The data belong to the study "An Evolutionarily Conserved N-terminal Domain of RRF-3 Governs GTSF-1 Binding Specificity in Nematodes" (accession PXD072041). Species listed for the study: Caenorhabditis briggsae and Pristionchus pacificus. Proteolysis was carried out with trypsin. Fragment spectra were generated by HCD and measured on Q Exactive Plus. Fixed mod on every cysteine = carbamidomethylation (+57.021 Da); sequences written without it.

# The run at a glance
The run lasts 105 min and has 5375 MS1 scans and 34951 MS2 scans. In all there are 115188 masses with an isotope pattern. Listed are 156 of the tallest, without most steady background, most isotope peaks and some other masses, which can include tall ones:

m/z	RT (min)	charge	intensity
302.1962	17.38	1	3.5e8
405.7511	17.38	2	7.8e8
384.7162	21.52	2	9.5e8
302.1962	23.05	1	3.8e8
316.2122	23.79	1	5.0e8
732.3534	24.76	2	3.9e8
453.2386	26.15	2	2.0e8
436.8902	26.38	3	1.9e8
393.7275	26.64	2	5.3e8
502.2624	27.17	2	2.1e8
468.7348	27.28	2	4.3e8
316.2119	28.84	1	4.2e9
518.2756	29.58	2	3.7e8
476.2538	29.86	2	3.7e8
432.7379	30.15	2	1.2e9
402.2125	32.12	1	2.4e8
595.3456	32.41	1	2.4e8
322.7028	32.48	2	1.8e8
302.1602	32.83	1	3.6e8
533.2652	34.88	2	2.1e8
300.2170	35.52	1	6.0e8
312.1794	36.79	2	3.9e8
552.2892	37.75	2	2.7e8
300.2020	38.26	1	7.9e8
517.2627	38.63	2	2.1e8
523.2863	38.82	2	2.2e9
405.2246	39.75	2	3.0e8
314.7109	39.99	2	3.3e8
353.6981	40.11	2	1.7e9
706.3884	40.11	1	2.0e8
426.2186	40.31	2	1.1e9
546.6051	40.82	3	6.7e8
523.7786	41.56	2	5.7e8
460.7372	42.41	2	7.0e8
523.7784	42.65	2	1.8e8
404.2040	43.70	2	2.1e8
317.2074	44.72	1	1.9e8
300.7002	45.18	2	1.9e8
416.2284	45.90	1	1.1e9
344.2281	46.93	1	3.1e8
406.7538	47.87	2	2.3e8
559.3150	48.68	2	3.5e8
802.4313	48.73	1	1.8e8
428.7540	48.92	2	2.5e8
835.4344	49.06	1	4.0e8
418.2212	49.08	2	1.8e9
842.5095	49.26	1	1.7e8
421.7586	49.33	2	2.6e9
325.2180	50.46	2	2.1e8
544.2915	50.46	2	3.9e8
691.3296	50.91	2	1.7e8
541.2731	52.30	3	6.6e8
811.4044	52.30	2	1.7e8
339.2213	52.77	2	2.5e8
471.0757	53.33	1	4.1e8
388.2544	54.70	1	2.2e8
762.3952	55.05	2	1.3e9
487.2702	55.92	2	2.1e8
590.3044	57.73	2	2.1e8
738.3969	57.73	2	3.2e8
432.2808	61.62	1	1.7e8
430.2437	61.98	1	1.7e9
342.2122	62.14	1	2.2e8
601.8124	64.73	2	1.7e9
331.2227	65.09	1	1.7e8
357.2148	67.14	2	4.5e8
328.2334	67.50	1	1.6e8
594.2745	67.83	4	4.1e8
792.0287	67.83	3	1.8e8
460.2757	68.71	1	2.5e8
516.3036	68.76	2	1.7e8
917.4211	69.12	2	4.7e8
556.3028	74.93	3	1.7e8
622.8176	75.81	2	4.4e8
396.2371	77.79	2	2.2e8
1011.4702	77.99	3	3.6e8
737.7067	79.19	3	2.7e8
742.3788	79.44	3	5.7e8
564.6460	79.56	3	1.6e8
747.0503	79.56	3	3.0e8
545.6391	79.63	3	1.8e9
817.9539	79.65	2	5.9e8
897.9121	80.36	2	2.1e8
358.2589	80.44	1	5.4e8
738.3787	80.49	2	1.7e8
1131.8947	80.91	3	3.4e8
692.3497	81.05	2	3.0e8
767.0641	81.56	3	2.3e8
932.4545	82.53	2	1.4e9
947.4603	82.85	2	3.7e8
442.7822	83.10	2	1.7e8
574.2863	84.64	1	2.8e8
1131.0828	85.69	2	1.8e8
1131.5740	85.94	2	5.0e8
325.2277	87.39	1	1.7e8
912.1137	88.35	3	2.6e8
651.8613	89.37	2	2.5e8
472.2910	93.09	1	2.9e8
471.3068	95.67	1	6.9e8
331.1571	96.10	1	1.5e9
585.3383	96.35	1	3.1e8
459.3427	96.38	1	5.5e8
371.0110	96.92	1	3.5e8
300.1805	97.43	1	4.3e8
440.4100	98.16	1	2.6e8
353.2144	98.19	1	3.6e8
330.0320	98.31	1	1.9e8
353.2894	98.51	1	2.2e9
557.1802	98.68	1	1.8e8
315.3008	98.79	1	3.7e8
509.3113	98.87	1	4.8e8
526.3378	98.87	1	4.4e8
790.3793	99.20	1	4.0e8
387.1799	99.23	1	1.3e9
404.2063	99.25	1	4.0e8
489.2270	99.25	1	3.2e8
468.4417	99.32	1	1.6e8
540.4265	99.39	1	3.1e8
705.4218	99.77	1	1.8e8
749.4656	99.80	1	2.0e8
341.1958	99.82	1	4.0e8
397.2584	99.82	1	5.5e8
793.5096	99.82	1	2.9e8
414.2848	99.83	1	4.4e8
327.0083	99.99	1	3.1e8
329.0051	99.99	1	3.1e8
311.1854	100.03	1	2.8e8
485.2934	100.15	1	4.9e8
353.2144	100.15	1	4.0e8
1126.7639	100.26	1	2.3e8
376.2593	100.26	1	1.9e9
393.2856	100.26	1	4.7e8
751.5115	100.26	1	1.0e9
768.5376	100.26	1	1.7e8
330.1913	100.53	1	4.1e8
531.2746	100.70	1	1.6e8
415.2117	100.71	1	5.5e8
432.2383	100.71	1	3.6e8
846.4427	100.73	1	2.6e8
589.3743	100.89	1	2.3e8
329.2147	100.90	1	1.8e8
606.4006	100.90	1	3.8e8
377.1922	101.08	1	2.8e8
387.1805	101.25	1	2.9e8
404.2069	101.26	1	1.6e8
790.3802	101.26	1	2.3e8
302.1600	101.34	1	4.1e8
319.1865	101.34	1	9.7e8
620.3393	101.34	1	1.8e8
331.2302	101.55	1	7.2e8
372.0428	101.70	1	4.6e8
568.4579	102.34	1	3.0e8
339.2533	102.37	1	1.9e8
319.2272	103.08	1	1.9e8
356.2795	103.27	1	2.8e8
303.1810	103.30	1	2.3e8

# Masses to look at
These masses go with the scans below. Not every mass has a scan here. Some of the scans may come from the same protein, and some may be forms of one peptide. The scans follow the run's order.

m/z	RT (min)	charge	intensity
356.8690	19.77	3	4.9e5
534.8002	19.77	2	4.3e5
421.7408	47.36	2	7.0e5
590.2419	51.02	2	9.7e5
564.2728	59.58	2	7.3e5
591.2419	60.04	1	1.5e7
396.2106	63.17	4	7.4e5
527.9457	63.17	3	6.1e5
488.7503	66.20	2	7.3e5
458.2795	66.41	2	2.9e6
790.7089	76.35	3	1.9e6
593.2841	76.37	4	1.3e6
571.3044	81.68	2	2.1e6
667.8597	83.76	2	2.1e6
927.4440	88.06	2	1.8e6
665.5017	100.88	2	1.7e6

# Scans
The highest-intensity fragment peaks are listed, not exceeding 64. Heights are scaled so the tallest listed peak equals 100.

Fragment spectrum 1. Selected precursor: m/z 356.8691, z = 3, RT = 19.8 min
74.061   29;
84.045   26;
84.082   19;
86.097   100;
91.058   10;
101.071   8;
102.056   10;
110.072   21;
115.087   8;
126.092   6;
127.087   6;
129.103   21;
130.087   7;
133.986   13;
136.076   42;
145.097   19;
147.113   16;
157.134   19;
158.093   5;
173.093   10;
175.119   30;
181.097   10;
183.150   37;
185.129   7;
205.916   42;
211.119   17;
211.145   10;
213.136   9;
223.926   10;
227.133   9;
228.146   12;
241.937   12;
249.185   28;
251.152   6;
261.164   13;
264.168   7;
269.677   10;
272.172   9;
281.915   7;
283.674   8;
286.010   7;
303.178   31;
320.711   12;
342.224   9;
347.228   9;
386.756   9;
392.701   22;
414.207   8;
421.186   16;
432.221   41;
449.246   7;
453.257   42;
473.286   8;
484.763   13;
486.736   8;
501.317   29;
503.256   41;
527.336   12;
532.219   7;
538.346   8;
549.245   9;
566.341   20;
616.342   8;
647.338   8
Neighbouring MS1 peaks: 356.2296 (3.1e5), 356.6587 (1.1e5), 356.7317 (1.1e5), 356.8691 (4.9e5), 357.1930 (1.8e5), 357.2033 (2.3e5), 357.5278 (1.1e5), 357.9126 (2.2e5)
Assigned peaks:
84.045: imm(E-H2O)
86.097: imm(L/I)
101.071: imm(Q)
102.056: imm(E)
158.093: y1-NH3
175.119: y1
211.119: b2-NH3
227.133: b4++
228.146: b2
283.674: b5++
303.178: y2
414.207: y3-H2O
432.221: y3
453.257: b4
503.256: y4
538.346: a5
566.341: b5
616.342: y5
First choice: ARPQLAEQR
Match confidence: very high
From: Mrps-30 (WBGene00096947, A0A2A6B821, Pristionchus pacificus)

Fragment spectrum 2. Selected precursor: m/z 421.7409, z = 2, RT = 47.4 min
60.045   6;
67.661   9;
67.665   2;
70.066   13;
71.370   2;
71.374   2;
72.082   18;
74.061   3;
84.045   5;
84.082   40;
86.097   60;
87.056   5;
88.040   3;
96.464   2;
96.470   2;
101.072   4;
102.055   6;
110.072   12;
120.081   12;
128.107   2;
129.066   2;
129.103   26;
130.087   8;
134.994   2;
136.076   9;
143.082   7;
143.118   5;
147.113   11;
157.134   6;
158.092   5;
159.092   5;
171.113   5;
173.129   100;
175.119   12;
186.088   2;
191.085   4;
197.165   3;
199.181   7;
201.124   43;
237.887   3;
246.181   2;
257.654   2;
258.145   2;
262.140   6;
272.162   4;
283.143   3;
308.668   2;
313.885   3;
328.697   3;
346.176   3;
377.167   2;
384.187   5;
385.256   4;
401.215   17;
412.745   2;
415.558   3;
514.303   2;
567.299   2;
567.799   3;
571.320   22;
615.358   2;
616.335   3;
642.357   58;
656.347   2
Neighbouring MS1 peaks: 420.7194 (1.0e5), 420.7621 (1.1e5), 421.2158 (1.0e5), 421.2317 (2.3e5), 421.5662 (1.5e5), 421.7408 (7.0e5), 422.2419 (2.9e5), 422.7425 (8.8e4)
Assigned peaks:
60.045: a1
70.066: imm(P)
84.045: imm(E-H2O)
86.097: imm(L/I)
101.072: int(AG-CO)
102.055: imm(E)
129.066: int(AG)
143.118: int(GL-CO)
158.092: y1-NH3
171.113: int(GL)
173.129: a2
175.119: y1
201.124: b2
257.654: y4++
272.162: b3
384.187: y3-NH3
401.215: y3
514.303: y4
571.320: y5
642.357: y6
First choice: SLAGLPER
Match confidence: high
From: Mrps-30 (WBGene00096947, A0A2A6B821, Pristionchus pacificus)

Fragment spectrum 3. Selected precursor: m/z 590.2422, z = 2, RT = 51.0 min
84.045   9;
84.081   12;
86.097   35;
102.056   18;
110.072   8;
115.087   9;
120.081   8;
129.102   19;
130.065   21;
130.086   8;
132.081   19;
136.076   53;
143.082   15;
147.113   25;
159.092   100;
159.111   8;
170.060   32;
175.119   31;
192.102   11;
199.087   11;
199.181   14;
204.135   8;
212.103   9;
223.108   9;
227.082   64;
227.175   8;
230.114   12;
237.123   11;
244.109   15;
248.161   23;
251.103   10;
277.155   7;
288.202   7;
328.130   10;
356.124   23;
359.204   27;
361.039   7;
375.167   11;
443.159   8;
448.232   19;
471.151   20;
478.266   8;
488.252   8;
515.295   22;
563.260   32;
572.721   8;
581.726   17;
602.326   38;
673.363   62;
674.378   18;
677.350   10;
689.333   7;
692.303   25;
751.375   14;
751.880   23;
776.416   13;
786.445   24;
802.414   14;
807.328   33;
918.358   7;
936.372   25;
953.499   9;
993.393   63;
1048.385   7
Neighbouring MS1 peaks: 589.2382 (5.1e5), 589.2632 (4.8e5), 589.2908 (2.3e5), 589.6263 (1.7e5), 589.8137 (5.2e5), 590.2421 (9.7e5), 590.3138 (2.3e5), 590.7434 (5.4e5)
Assigned peaks:
84.045: imm(E-H2O)
86.097: imm(L/I)
102.056: imm(E)
159.092: imm(W)
175.119: y1
244.109: b2
288.202: y2
448.232: y3
563.260: y4
581.726: parent-NH3++
692.303: y5
807.328: y6
918.358: y7-H2O
936.372: y7
993.393: y8
First choice: WGEDEDCLR
Match confidence: very high
From: Eukaryotic translation initiation factor 3 subunit B (WBGene00112199, A0A2A6B5R1, Pristionchus pacificus)

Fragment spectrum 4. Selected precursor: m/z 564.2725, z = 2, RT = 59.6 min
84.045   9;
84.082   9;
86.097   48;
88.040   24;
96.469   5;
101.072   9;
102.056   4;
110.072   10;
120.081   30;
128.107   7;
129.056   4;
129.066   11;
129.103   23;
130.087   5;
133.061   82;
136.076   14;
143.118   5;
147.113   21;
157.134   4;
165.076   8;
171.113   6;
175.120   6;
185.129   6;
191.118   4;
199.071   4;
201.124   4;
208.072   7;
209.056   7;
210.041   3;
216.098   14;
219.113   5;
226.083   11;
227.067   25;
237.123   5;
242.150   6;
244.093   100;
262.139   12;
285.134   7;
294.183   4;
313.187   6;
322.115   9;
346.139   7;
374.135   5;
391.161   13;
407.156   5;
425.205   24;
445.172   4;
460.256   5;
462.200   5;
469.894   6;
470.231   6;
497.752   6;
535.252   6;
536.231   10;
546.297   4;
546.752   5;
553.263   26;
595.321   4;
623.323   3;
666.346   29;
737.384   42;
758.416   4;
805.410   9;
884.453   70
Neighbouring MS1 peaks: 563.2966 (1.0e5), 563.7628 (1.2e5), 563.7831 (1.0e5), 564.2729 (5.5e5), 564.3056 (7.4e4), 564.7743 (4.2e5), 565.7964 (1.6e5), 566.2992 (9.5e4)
Assigned peaks:
84.045: imm(Q-NH3)
84.082: imm(K-NH3)
86.097: imm(L/I)
88.040: a1
101.072: imm(Q)
120.081: imm(F)
129.103: y1-H2O
130.087: y1-NH3
136.076: imm(Y)
147.113: y1
157.134: int(AI-CO)
185.129: int(AI)
191.118: int(FA-CO)
216.098: a2
219.113: int(FA)
226.083: b2-H2O
227.067: b2-NH3
242.150: int(IQ)
244.093: b2
262.139: y2
313.187: int(AIQ)
374.135: b3-NH3
391.161: b3
407.156: int(QYD)
425.205: y3
445.172: b4-NH3
460.256: int(QFAI)
462.200: b4
497.752: y8-H2O++
535.252: y4-H2O
536.231: y4-NH3
553.263: y4
666.346: y5
737.384: y6
884.453: y7
First choice: DQFAIQYDK
Match confidence: very high
From: Eukaryotic translation initiation factor 3 subunit B (WBGene00112199, A0A2A6B5R1, Pristionchus pacificus)

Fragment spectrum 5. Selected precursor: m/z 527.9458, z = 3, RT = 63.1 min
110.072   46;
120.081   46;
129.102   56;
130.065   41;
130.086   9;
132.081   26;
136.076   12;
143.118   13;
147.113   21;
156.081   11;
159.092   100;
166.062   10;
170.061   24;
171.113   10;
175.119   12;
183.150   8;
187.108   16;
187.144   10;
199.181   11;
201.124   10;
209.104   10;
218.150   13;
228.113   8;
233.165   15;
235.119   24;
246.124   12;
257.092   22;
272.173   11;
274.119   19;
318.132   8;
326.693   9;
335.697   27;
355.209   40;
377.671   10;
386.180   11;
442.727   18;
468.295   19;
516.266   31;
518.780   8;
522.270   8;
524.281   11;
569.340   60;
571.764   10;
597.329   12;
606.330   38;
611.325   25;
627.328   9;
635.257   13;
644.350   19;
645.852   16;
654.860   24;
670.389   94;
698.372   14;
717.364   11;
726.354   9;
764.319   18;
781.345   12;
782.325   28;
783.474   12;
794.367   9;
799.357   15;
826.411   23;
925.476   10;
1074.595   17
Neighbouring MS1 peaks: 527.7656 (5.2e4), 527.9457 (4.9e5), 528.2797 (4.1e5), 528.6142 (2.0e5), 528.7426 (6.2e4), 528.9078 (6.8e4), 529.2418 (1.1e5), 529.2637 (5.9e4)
Assigned peaks:
110.072: imm(H)
120.081: imm(F)
129.102: y1-H2O
130.086: y1-NH3
147.113: y1
159.092: imm(W)
201.124: y2-NH3
209.104: int(HA)
218.150: y2
235.119: int(PH)
246.124: a2
274.119: b2
326.693: y6-H2O++
335.697: y6++
355.209: y3
468.295: y4
522.270: parent-NH3+++
569.340: y5
597.329: y11-H2O++
606.330: y11++
645.852: y12-H2O++
654.860: y12++
670.389: y6
698.372: y13++
781.345: b7-H2O
783.474: y7
799.357: b7
1074.595: y10
First choice: WSPHGSFLTTIHAK
Match confidence: very high
From: Eukaryotic translation initiation factor 3 subunit B (WBGene00112199, A0A2A6B5R1, Pristionchus pacificus)

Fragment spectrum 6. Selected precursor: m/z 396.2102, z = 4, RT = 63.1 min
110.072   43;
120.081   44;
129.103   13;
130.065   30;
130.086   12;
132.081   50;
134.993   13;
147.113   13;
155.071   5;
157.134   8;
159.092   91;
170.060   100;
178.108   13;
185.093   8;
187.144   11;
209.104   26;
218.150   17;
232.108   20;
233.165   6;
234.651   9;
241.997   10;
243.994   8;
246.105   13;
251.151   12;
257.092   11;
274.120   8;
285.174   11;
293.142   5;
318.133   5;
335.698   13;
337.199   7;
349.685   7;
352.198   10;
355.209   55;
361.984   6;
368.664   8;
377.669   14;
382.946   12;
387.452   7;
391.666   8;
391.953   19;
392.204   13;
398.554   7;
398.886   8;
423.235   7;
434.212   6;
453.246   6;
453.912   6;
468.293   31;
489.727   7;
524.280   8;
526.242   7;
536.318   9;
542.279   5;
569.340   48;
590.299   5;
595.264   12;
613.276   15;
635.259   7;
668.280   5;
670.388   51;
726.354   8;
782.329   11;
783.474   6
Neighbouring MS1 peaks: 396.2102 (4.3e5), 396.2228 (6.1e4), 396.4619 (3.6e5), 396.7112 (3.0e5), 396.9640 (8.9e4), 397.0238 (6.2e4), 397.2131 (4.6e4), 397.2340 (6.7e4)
The same neutral mass as scan 5, at another charge and at about the same time. Recurring here: scan 5's y1, y2, y3, y4, y5, y6, y6++ and y7.
Assigned peaks:
110.072: imm(H)
120.081: imm(F)
129.103: y1-H2O
130.086: y1-NH3
147.113: y1
159.092: imm(W)
178.108: y3++
185.093: int(SP)
209.104: int(HA)
218.150: y2
234.651: y4++
251.151: int(IH)
274.120: b2
285.174: y5++
335.698: y6++
337.199: y3-H2O
352.198: int(TIH)
355.209: y3
391.953: parent-NH3++++
392.204: parent-NH3++++ isotope
423.235: int(TIHA)
453.246: int(TTIH)
468.293: y4
526.242: int(PHGSF)
569.340: y5
670.388: y6
783.474: y7
First choice: WSPHGSFLTTIHAK
Match confidence: very high
From: Eukaryotic translation initiation factor 3 subunit B (WBGene00112199, A0A2A6B5R1, Pristionchus pacificus)

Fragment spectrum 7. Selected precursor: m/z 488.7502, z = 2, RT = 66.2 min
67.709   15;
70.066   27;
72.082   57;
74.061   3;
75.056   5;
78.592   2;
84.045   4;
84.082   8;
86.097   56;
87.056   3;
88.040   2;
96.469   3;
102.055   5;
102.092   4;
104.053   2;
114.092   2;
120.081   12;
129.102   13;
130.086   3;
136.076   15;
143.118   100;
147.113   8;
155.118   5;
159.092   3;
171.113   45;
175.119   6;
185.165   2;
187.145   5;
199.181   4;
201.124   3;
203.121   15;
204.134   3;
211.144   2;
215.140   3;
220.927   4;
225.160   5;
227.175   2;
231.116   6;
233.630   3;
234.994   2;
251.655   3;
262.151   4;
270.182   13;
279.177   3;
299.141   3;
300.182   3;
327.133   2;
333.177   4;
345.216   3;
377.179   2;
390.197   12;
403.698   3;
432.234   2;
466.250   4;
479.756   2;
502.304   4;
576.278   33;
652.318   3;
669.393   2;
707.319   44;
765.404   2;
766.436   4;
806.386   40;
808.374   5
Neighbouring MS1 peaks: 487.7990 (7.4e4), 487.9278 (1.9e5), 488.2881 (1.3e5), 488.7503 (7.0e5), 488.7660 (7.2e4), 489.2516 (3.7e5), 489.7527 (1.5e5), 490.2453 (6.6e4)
Assigned peaks:
72.082: imm(V)
84.045: imm(E-H2O)
84.082: imm(K-NH3)
86.097: imm(L/I)
102.055: imm(E)
104.053: imm(M)
129.102: y1-H2O
130.086: y1-NH3
143.118: a2
147.113: y1
159.092: imm(W)
171.113: b2
203.121: int(VM-CO)
231.116: int(VM)
270.182: b3
333.177: y3
390.197: y4
403.698: y7++
576.278: y5
707.319: y6
806.386: y7
First choice: GIVMWGGEK
Match confidence: high
From: Eukaryotic translation initiation factor 3 subunit B (WBGene00112199, A0A2A6B5R1, Pristionchus pacificus)

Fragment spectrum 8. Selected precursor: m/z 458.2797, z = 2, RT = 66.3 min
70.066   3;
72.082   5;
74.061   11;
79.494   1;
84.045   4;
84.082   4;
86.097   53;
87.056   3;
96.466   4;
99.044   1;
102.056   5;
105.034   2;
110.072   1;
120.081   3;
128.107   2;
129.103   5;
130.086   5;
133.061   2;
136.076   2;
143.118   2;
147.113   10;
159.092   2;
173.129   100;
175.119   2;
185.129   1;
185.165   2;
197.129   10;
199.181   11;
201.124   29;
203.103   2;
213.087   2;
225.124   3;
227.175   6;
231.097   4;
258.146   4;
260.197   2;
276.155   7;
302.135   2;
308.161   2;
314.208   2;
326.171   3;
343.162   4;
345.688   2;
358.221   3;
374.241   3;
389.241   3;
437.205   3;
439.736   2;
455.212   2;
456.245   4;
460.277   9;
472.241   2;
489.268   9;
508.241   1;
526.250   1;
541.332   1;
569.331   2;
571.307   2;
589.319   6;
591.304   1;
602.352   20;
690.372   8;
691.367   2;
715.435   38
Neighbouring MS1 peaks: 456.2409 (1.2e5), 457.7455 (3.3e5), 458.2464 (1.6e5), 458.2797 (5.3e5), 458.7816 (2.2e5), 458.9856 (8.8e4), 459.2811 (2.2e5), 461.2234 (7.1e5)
Assigned peaks:
84.082: imm(K-NH3)
86.097: imm(L/I)
87.056: imm(N)
129.103: y1-H2O
130.086: y1-NH3
147.113: y1
173.129: a2
199.181: int(II-CO)
201.124: b2
227.175: int(II)
260.197: y2
314.208: b3
343.162: int(IDN)
358.221: y6++
374.241: y3
456.245: int(IIDN)
472.241: y4-NH3
489.268: y4
602.352: y5
715.435: y6
First choice: SIIIDNLK
Match confidence: very high
From: Eukaryotic translation initiation factor 3 subunit B (WBGene00112199, A0A2A6B5R1, Pristionchus pacificus)

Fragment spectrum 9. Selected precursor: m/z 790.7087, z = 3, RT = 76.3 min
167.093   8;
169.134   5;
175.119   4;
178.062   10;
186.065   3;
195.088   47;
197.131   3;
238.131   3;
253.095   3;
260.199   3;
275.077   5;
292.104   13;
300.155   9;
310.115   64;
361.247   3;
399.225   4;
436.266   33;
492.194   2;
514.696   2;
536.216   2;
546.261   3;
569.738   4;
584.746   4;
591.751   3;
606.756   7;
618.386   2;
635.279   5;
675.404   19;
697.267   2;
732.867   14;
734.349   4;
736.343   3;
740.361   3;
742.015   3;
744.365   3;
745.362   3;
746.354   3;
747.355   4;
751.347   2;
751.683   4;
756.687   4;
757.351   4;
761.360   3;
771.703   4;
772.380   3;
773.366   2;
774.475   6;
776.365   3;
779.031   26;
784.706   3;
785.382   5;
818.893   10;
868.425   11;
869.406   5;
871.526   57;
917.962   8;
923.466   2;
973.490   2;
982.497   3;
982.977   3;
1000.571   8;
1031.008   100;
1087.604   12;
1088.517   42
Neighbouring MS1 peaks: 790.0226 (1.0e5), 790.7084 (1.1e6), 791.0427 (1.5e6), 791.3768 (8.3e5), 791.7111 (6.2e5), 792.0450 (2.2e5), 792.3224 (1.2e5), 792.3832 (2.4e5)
Assigned peaks:
167.093: a2
175.119: y1
195.088: b2
253.095: int(HD)
292.104: b3-H2O
310.115: b3
536.216: b5
546.261: y9-NH3++
635.279: b6
732.867: y12++
734.349: b7
771.703: y20+++
773.366: b8-H2O
784.706: parent-H2O+++
818.893: y14++
868.425: y15++
917.962: y16++
1031.008: y18++
1088.517: y19++
First choice: GHDPEVVGDAERPSWTESVFR
Match confidence: high
From: Eukaryotic translation initiation factor 3 subunit B (WBGene00112199, A0A2A6B5R1, Pristionchus pacificus)

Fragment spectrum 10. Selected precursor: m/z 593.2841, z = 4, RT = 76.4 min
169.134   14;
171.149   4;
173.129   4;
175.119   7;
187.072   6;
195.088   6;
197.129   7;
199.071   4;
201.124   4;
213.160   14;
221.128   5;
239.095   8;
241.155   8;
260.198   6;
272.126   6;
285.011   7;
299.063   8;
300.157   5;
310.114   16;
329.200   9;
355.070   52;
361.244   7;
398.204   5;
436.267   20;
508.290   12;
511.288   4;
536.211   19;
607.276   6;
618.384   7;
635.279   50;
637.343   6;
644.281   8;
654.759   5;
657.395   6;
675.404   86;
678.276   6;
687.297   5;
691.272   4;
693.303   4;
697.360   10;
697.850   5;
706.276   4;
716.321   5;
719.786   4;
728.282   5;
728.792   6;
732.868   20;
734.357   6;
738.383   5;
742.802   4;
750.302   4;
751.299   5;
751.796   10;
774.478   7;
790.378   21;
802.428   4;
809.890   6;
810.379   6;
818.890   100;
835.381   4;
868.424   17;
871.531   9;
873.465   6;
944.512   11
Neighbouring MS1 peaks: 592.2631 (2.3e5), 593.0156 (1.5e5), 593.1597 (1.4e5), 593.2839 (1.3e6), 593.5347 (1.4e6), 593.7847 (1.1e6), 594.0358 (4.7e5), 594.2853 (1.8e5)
The same neutral mass as scan 9, in a different charge state and at about the same time. Recurring here: that scan's b3, b5, b6, b7, y1, y12++, y14++ and y15++.
Assigned peaks:
175.119: y1
187.072: int(DA)
195.088: b2
272.126: int(VGD)
310.114: b3
508.290: y4
536.211: b5
635.279: b6
732.868: y12++
734.357: b7
738.383: y6
790.378: y13++
809.890: y14-H2O++
810.379: y14-NH3++
818.890: y14++
868.424: y15++
First choice: GHDPEVVGDAERPSWTESVFR
Match confidence: very high
From: Eukaryotic translation initiation factor 3 subunit B (WBGene00112199, A0A2A6B5R1, Pristionchus pacificus)

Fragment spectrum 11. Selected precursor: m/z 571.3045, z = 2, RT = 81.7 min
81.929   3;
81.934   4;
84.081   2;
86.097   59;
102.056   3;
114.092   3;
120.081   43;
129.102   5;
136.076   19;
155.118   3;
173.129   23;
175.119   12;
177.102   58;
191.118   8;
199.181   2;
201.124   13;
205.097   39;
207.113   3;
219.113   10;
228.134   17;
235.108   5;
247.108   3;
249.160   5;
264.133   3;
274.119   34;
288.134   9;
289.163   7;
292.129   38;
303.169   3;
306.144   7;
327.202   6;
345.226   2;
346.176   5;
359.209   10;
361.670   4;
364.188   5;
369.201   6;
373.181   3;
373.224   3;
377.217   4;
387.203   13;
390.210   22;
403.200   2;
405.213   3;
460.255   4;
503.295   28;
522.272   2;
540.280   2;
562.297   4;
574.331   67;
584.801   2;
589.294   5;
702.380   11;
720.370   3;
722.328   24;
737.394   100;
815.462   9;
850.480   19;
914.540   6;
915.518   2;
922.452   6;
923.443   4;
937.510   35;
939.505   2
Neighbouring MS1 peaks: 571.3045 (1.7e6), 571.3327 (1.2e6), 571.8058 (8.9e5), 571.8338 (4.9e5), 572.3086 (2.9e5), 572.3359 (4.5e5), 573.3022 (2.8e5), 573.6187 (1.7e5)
Assigned peaks:
86.097: imm(L/I)
120.081: imm(F)
136.076: imm(Y)
173.129: int(SL-CO)
175.119: y1
177.102: a2
201.124: int(SL)
205.097: b2
207.113: int(FS-CO)
235.108: int(FS)
264.133: a3
274.119: b3-H2O
289.163: y2
292.129: b3
346.176: int(SLY-H2O)
364.188: int(SLY)
369.201: y6++
373.181: y3-NH3
377.217: a4
387.203: b4-H2O
390.210: y3
405.213: b4
460.255: y8-H2O++
503.295: y4
562.297: parent-H2O++
574.331: y5
720.370: y6-NH3
737.394: y6
850.480: y7
937.510: y8
First choice: GFSLYALTNR
Match confidence: very high
From: Eukaryotic translation initiation factor 3 subunit B (WBGene00112199, A0A2A6B5R1, Pristionchus pacificus)

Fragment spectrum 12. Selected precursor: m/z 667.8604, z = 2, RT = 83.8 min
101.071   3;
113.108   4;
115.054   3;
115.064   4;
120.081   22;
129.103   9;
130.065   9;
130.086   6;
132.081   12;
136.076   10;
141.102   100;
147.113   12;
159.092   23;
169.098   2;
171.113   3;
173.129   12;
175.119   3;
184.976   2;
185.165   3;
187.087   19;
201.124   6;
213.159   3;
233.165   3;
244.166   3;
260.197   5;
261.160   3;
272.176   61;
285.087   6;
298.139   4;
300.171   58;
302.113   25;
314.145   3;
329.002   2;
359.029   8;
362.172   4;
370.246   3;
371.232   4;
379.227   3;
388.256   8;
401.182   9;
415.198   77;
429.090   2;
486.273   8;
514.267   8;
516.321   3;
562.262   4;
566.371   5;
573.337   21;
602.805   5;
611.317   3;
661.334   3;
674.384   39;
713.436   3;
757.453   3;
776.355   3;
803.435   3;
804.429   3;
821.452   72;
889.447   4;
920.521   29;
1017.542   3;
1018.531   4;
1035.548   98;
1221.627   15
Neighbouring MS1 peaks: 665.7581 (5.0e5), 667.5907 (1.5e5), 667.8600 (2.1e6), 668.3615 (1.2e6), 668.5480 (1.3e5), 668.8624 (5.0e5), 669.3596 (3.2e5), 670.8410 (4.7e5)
Assigned peaks:
101.071: imm(Q)
120.081: imm(F)
129.103: y1-H2O
130.086: y1-NH3
147.113: y1
159.092: imm(W)
260.197: y2
272.176: a2
300.171: b2
302.113: int(WD)
314.145: int(GQQ)
362.172: int(DVF)
370.246: y3-H2O
371.232: y3-NH3
388.256: y3
401.182: int(WDV)
415.198: b3
486.273: a4
514.267: b4
573.337: y5
602.805: y10-NH3++
611.317: y10++
661.334: b5
674.384: y6
803.435: y7-H2O
804.429: y7-NH3
821.452: y7
920.521: y8
1017.542: y9-H2O
1018.531: y9-NH3
1035.548: y9
1221.627: y10
First choice: IWDVFTGQQLK
Match confidence: very high
From: Eukaryotic translation initiation factor 3 subunit B (WBGene00112199, A0A2A6B5R1, Pristionchus pacificus)

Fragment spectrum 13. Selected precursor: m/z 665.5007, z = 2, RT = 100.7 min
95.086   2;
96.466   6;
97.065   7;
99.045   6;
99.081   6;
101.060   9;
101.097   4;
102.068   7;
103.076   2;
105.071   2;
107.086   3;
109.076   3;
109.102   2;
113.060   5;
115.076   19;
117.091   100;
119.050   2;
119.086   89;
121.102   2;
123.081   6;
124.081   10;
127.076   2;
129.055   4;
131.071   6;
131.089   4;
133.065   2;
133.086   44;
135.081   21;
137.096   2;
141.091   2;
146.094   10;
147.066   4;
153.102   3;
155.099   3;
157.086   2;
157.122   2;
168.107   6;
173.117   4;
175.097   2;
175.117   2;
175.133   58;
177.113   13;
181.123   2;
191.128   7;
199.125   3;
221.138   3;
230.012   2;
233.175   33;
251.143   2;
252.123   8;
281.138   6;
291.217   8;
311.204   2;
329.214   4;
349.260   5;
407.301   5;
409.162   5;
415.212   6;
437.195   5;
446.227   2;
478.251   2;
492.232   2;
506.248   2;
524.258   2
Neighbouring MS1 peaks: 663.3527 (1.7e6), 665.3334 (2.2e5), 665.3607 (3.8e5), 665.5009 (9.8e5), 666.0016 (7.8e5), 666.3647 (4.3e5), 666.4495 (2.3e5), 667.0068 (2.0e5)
Assigned peaks: -
First choice: no peptide assigned

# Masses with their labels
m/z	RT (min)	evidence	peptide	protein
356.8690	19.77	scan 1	ARPQLAEQR	Mrps-30 (A0A2A6B821)
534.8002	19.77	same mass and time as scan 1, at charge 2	ARPQLAEQR	Mrps-30 (A0A2A6B821)
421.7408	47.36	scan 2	SLAGLPER	Mrps-30 (A0A2A6B821)
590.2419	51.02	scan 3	WGEDEDCLR	Eukaryotic translation initiation factor 3 subunit B (A0A2A6B5R1)
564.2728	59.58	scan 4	DQFAIQYDK	Eukaryotic translation initiation factor 3 subunit B (A0A2A6B5R1)
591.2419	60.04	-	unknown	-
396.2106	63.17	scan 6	WSPHGSFLTTIHAK	Eukaryotic translation initiation factor 3 subunit B (A0A2A6B5R1)
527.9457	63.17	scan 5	WSPHGSFLTTIHAK	Eukaryotic translation initiation factor 3 subunit B (A0A2A6B5R1)
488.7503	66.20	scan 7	GIVMWGGEK	Eukaryotic translation initiation factor 3 subunit B (A0A2A6B5R1)
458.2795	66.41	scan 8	SIIIDNLK	Eukaryotic translation initiation factor 3 subunit B (A0A2A6B5R1)
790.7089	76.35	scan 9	GHDPEVVGDAERPSWTESVFR	Eukaryotic translation initiation factor 3 subunit B (A0A2A6B5R1)
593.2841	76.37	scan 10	GHDPEVVGDAERPSWTESVFR	Eukaryotic translation initiation factor 3 subunit B (A0A2A6B5R1)
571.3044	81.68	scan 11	GFSLYALTNR	Eukaryotic translation initiation factor 3 subunit B (A0A2A6B5R1)
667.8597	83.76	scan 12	IWDVFTGQQLK	Eukaryotic translation initiation factor 3 subunit B (A0A2A6B5R1)
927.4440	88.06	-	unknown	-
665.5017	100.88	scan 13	unknown	-

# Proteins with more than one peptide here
- Scans 1 and 2: 2 peptides of Mrps-30 (WBGene00096947, A0A2A6B821, Pristionchus pacificus). These scans cover residues 222-230 and 352-359 of its 648 residues.
- Scans 3, 4, 5, 6, 7, 8, 9, 10, 11 and 12: 8 peptides of Eukaryotic translation initiation factor 3 subunit B (WBGene00112199, A0A2A6B5R1, Pristionchus pacificus). These scans cover residues 168-176, 190-233, 267-296 and 349-356 of its 974 residues.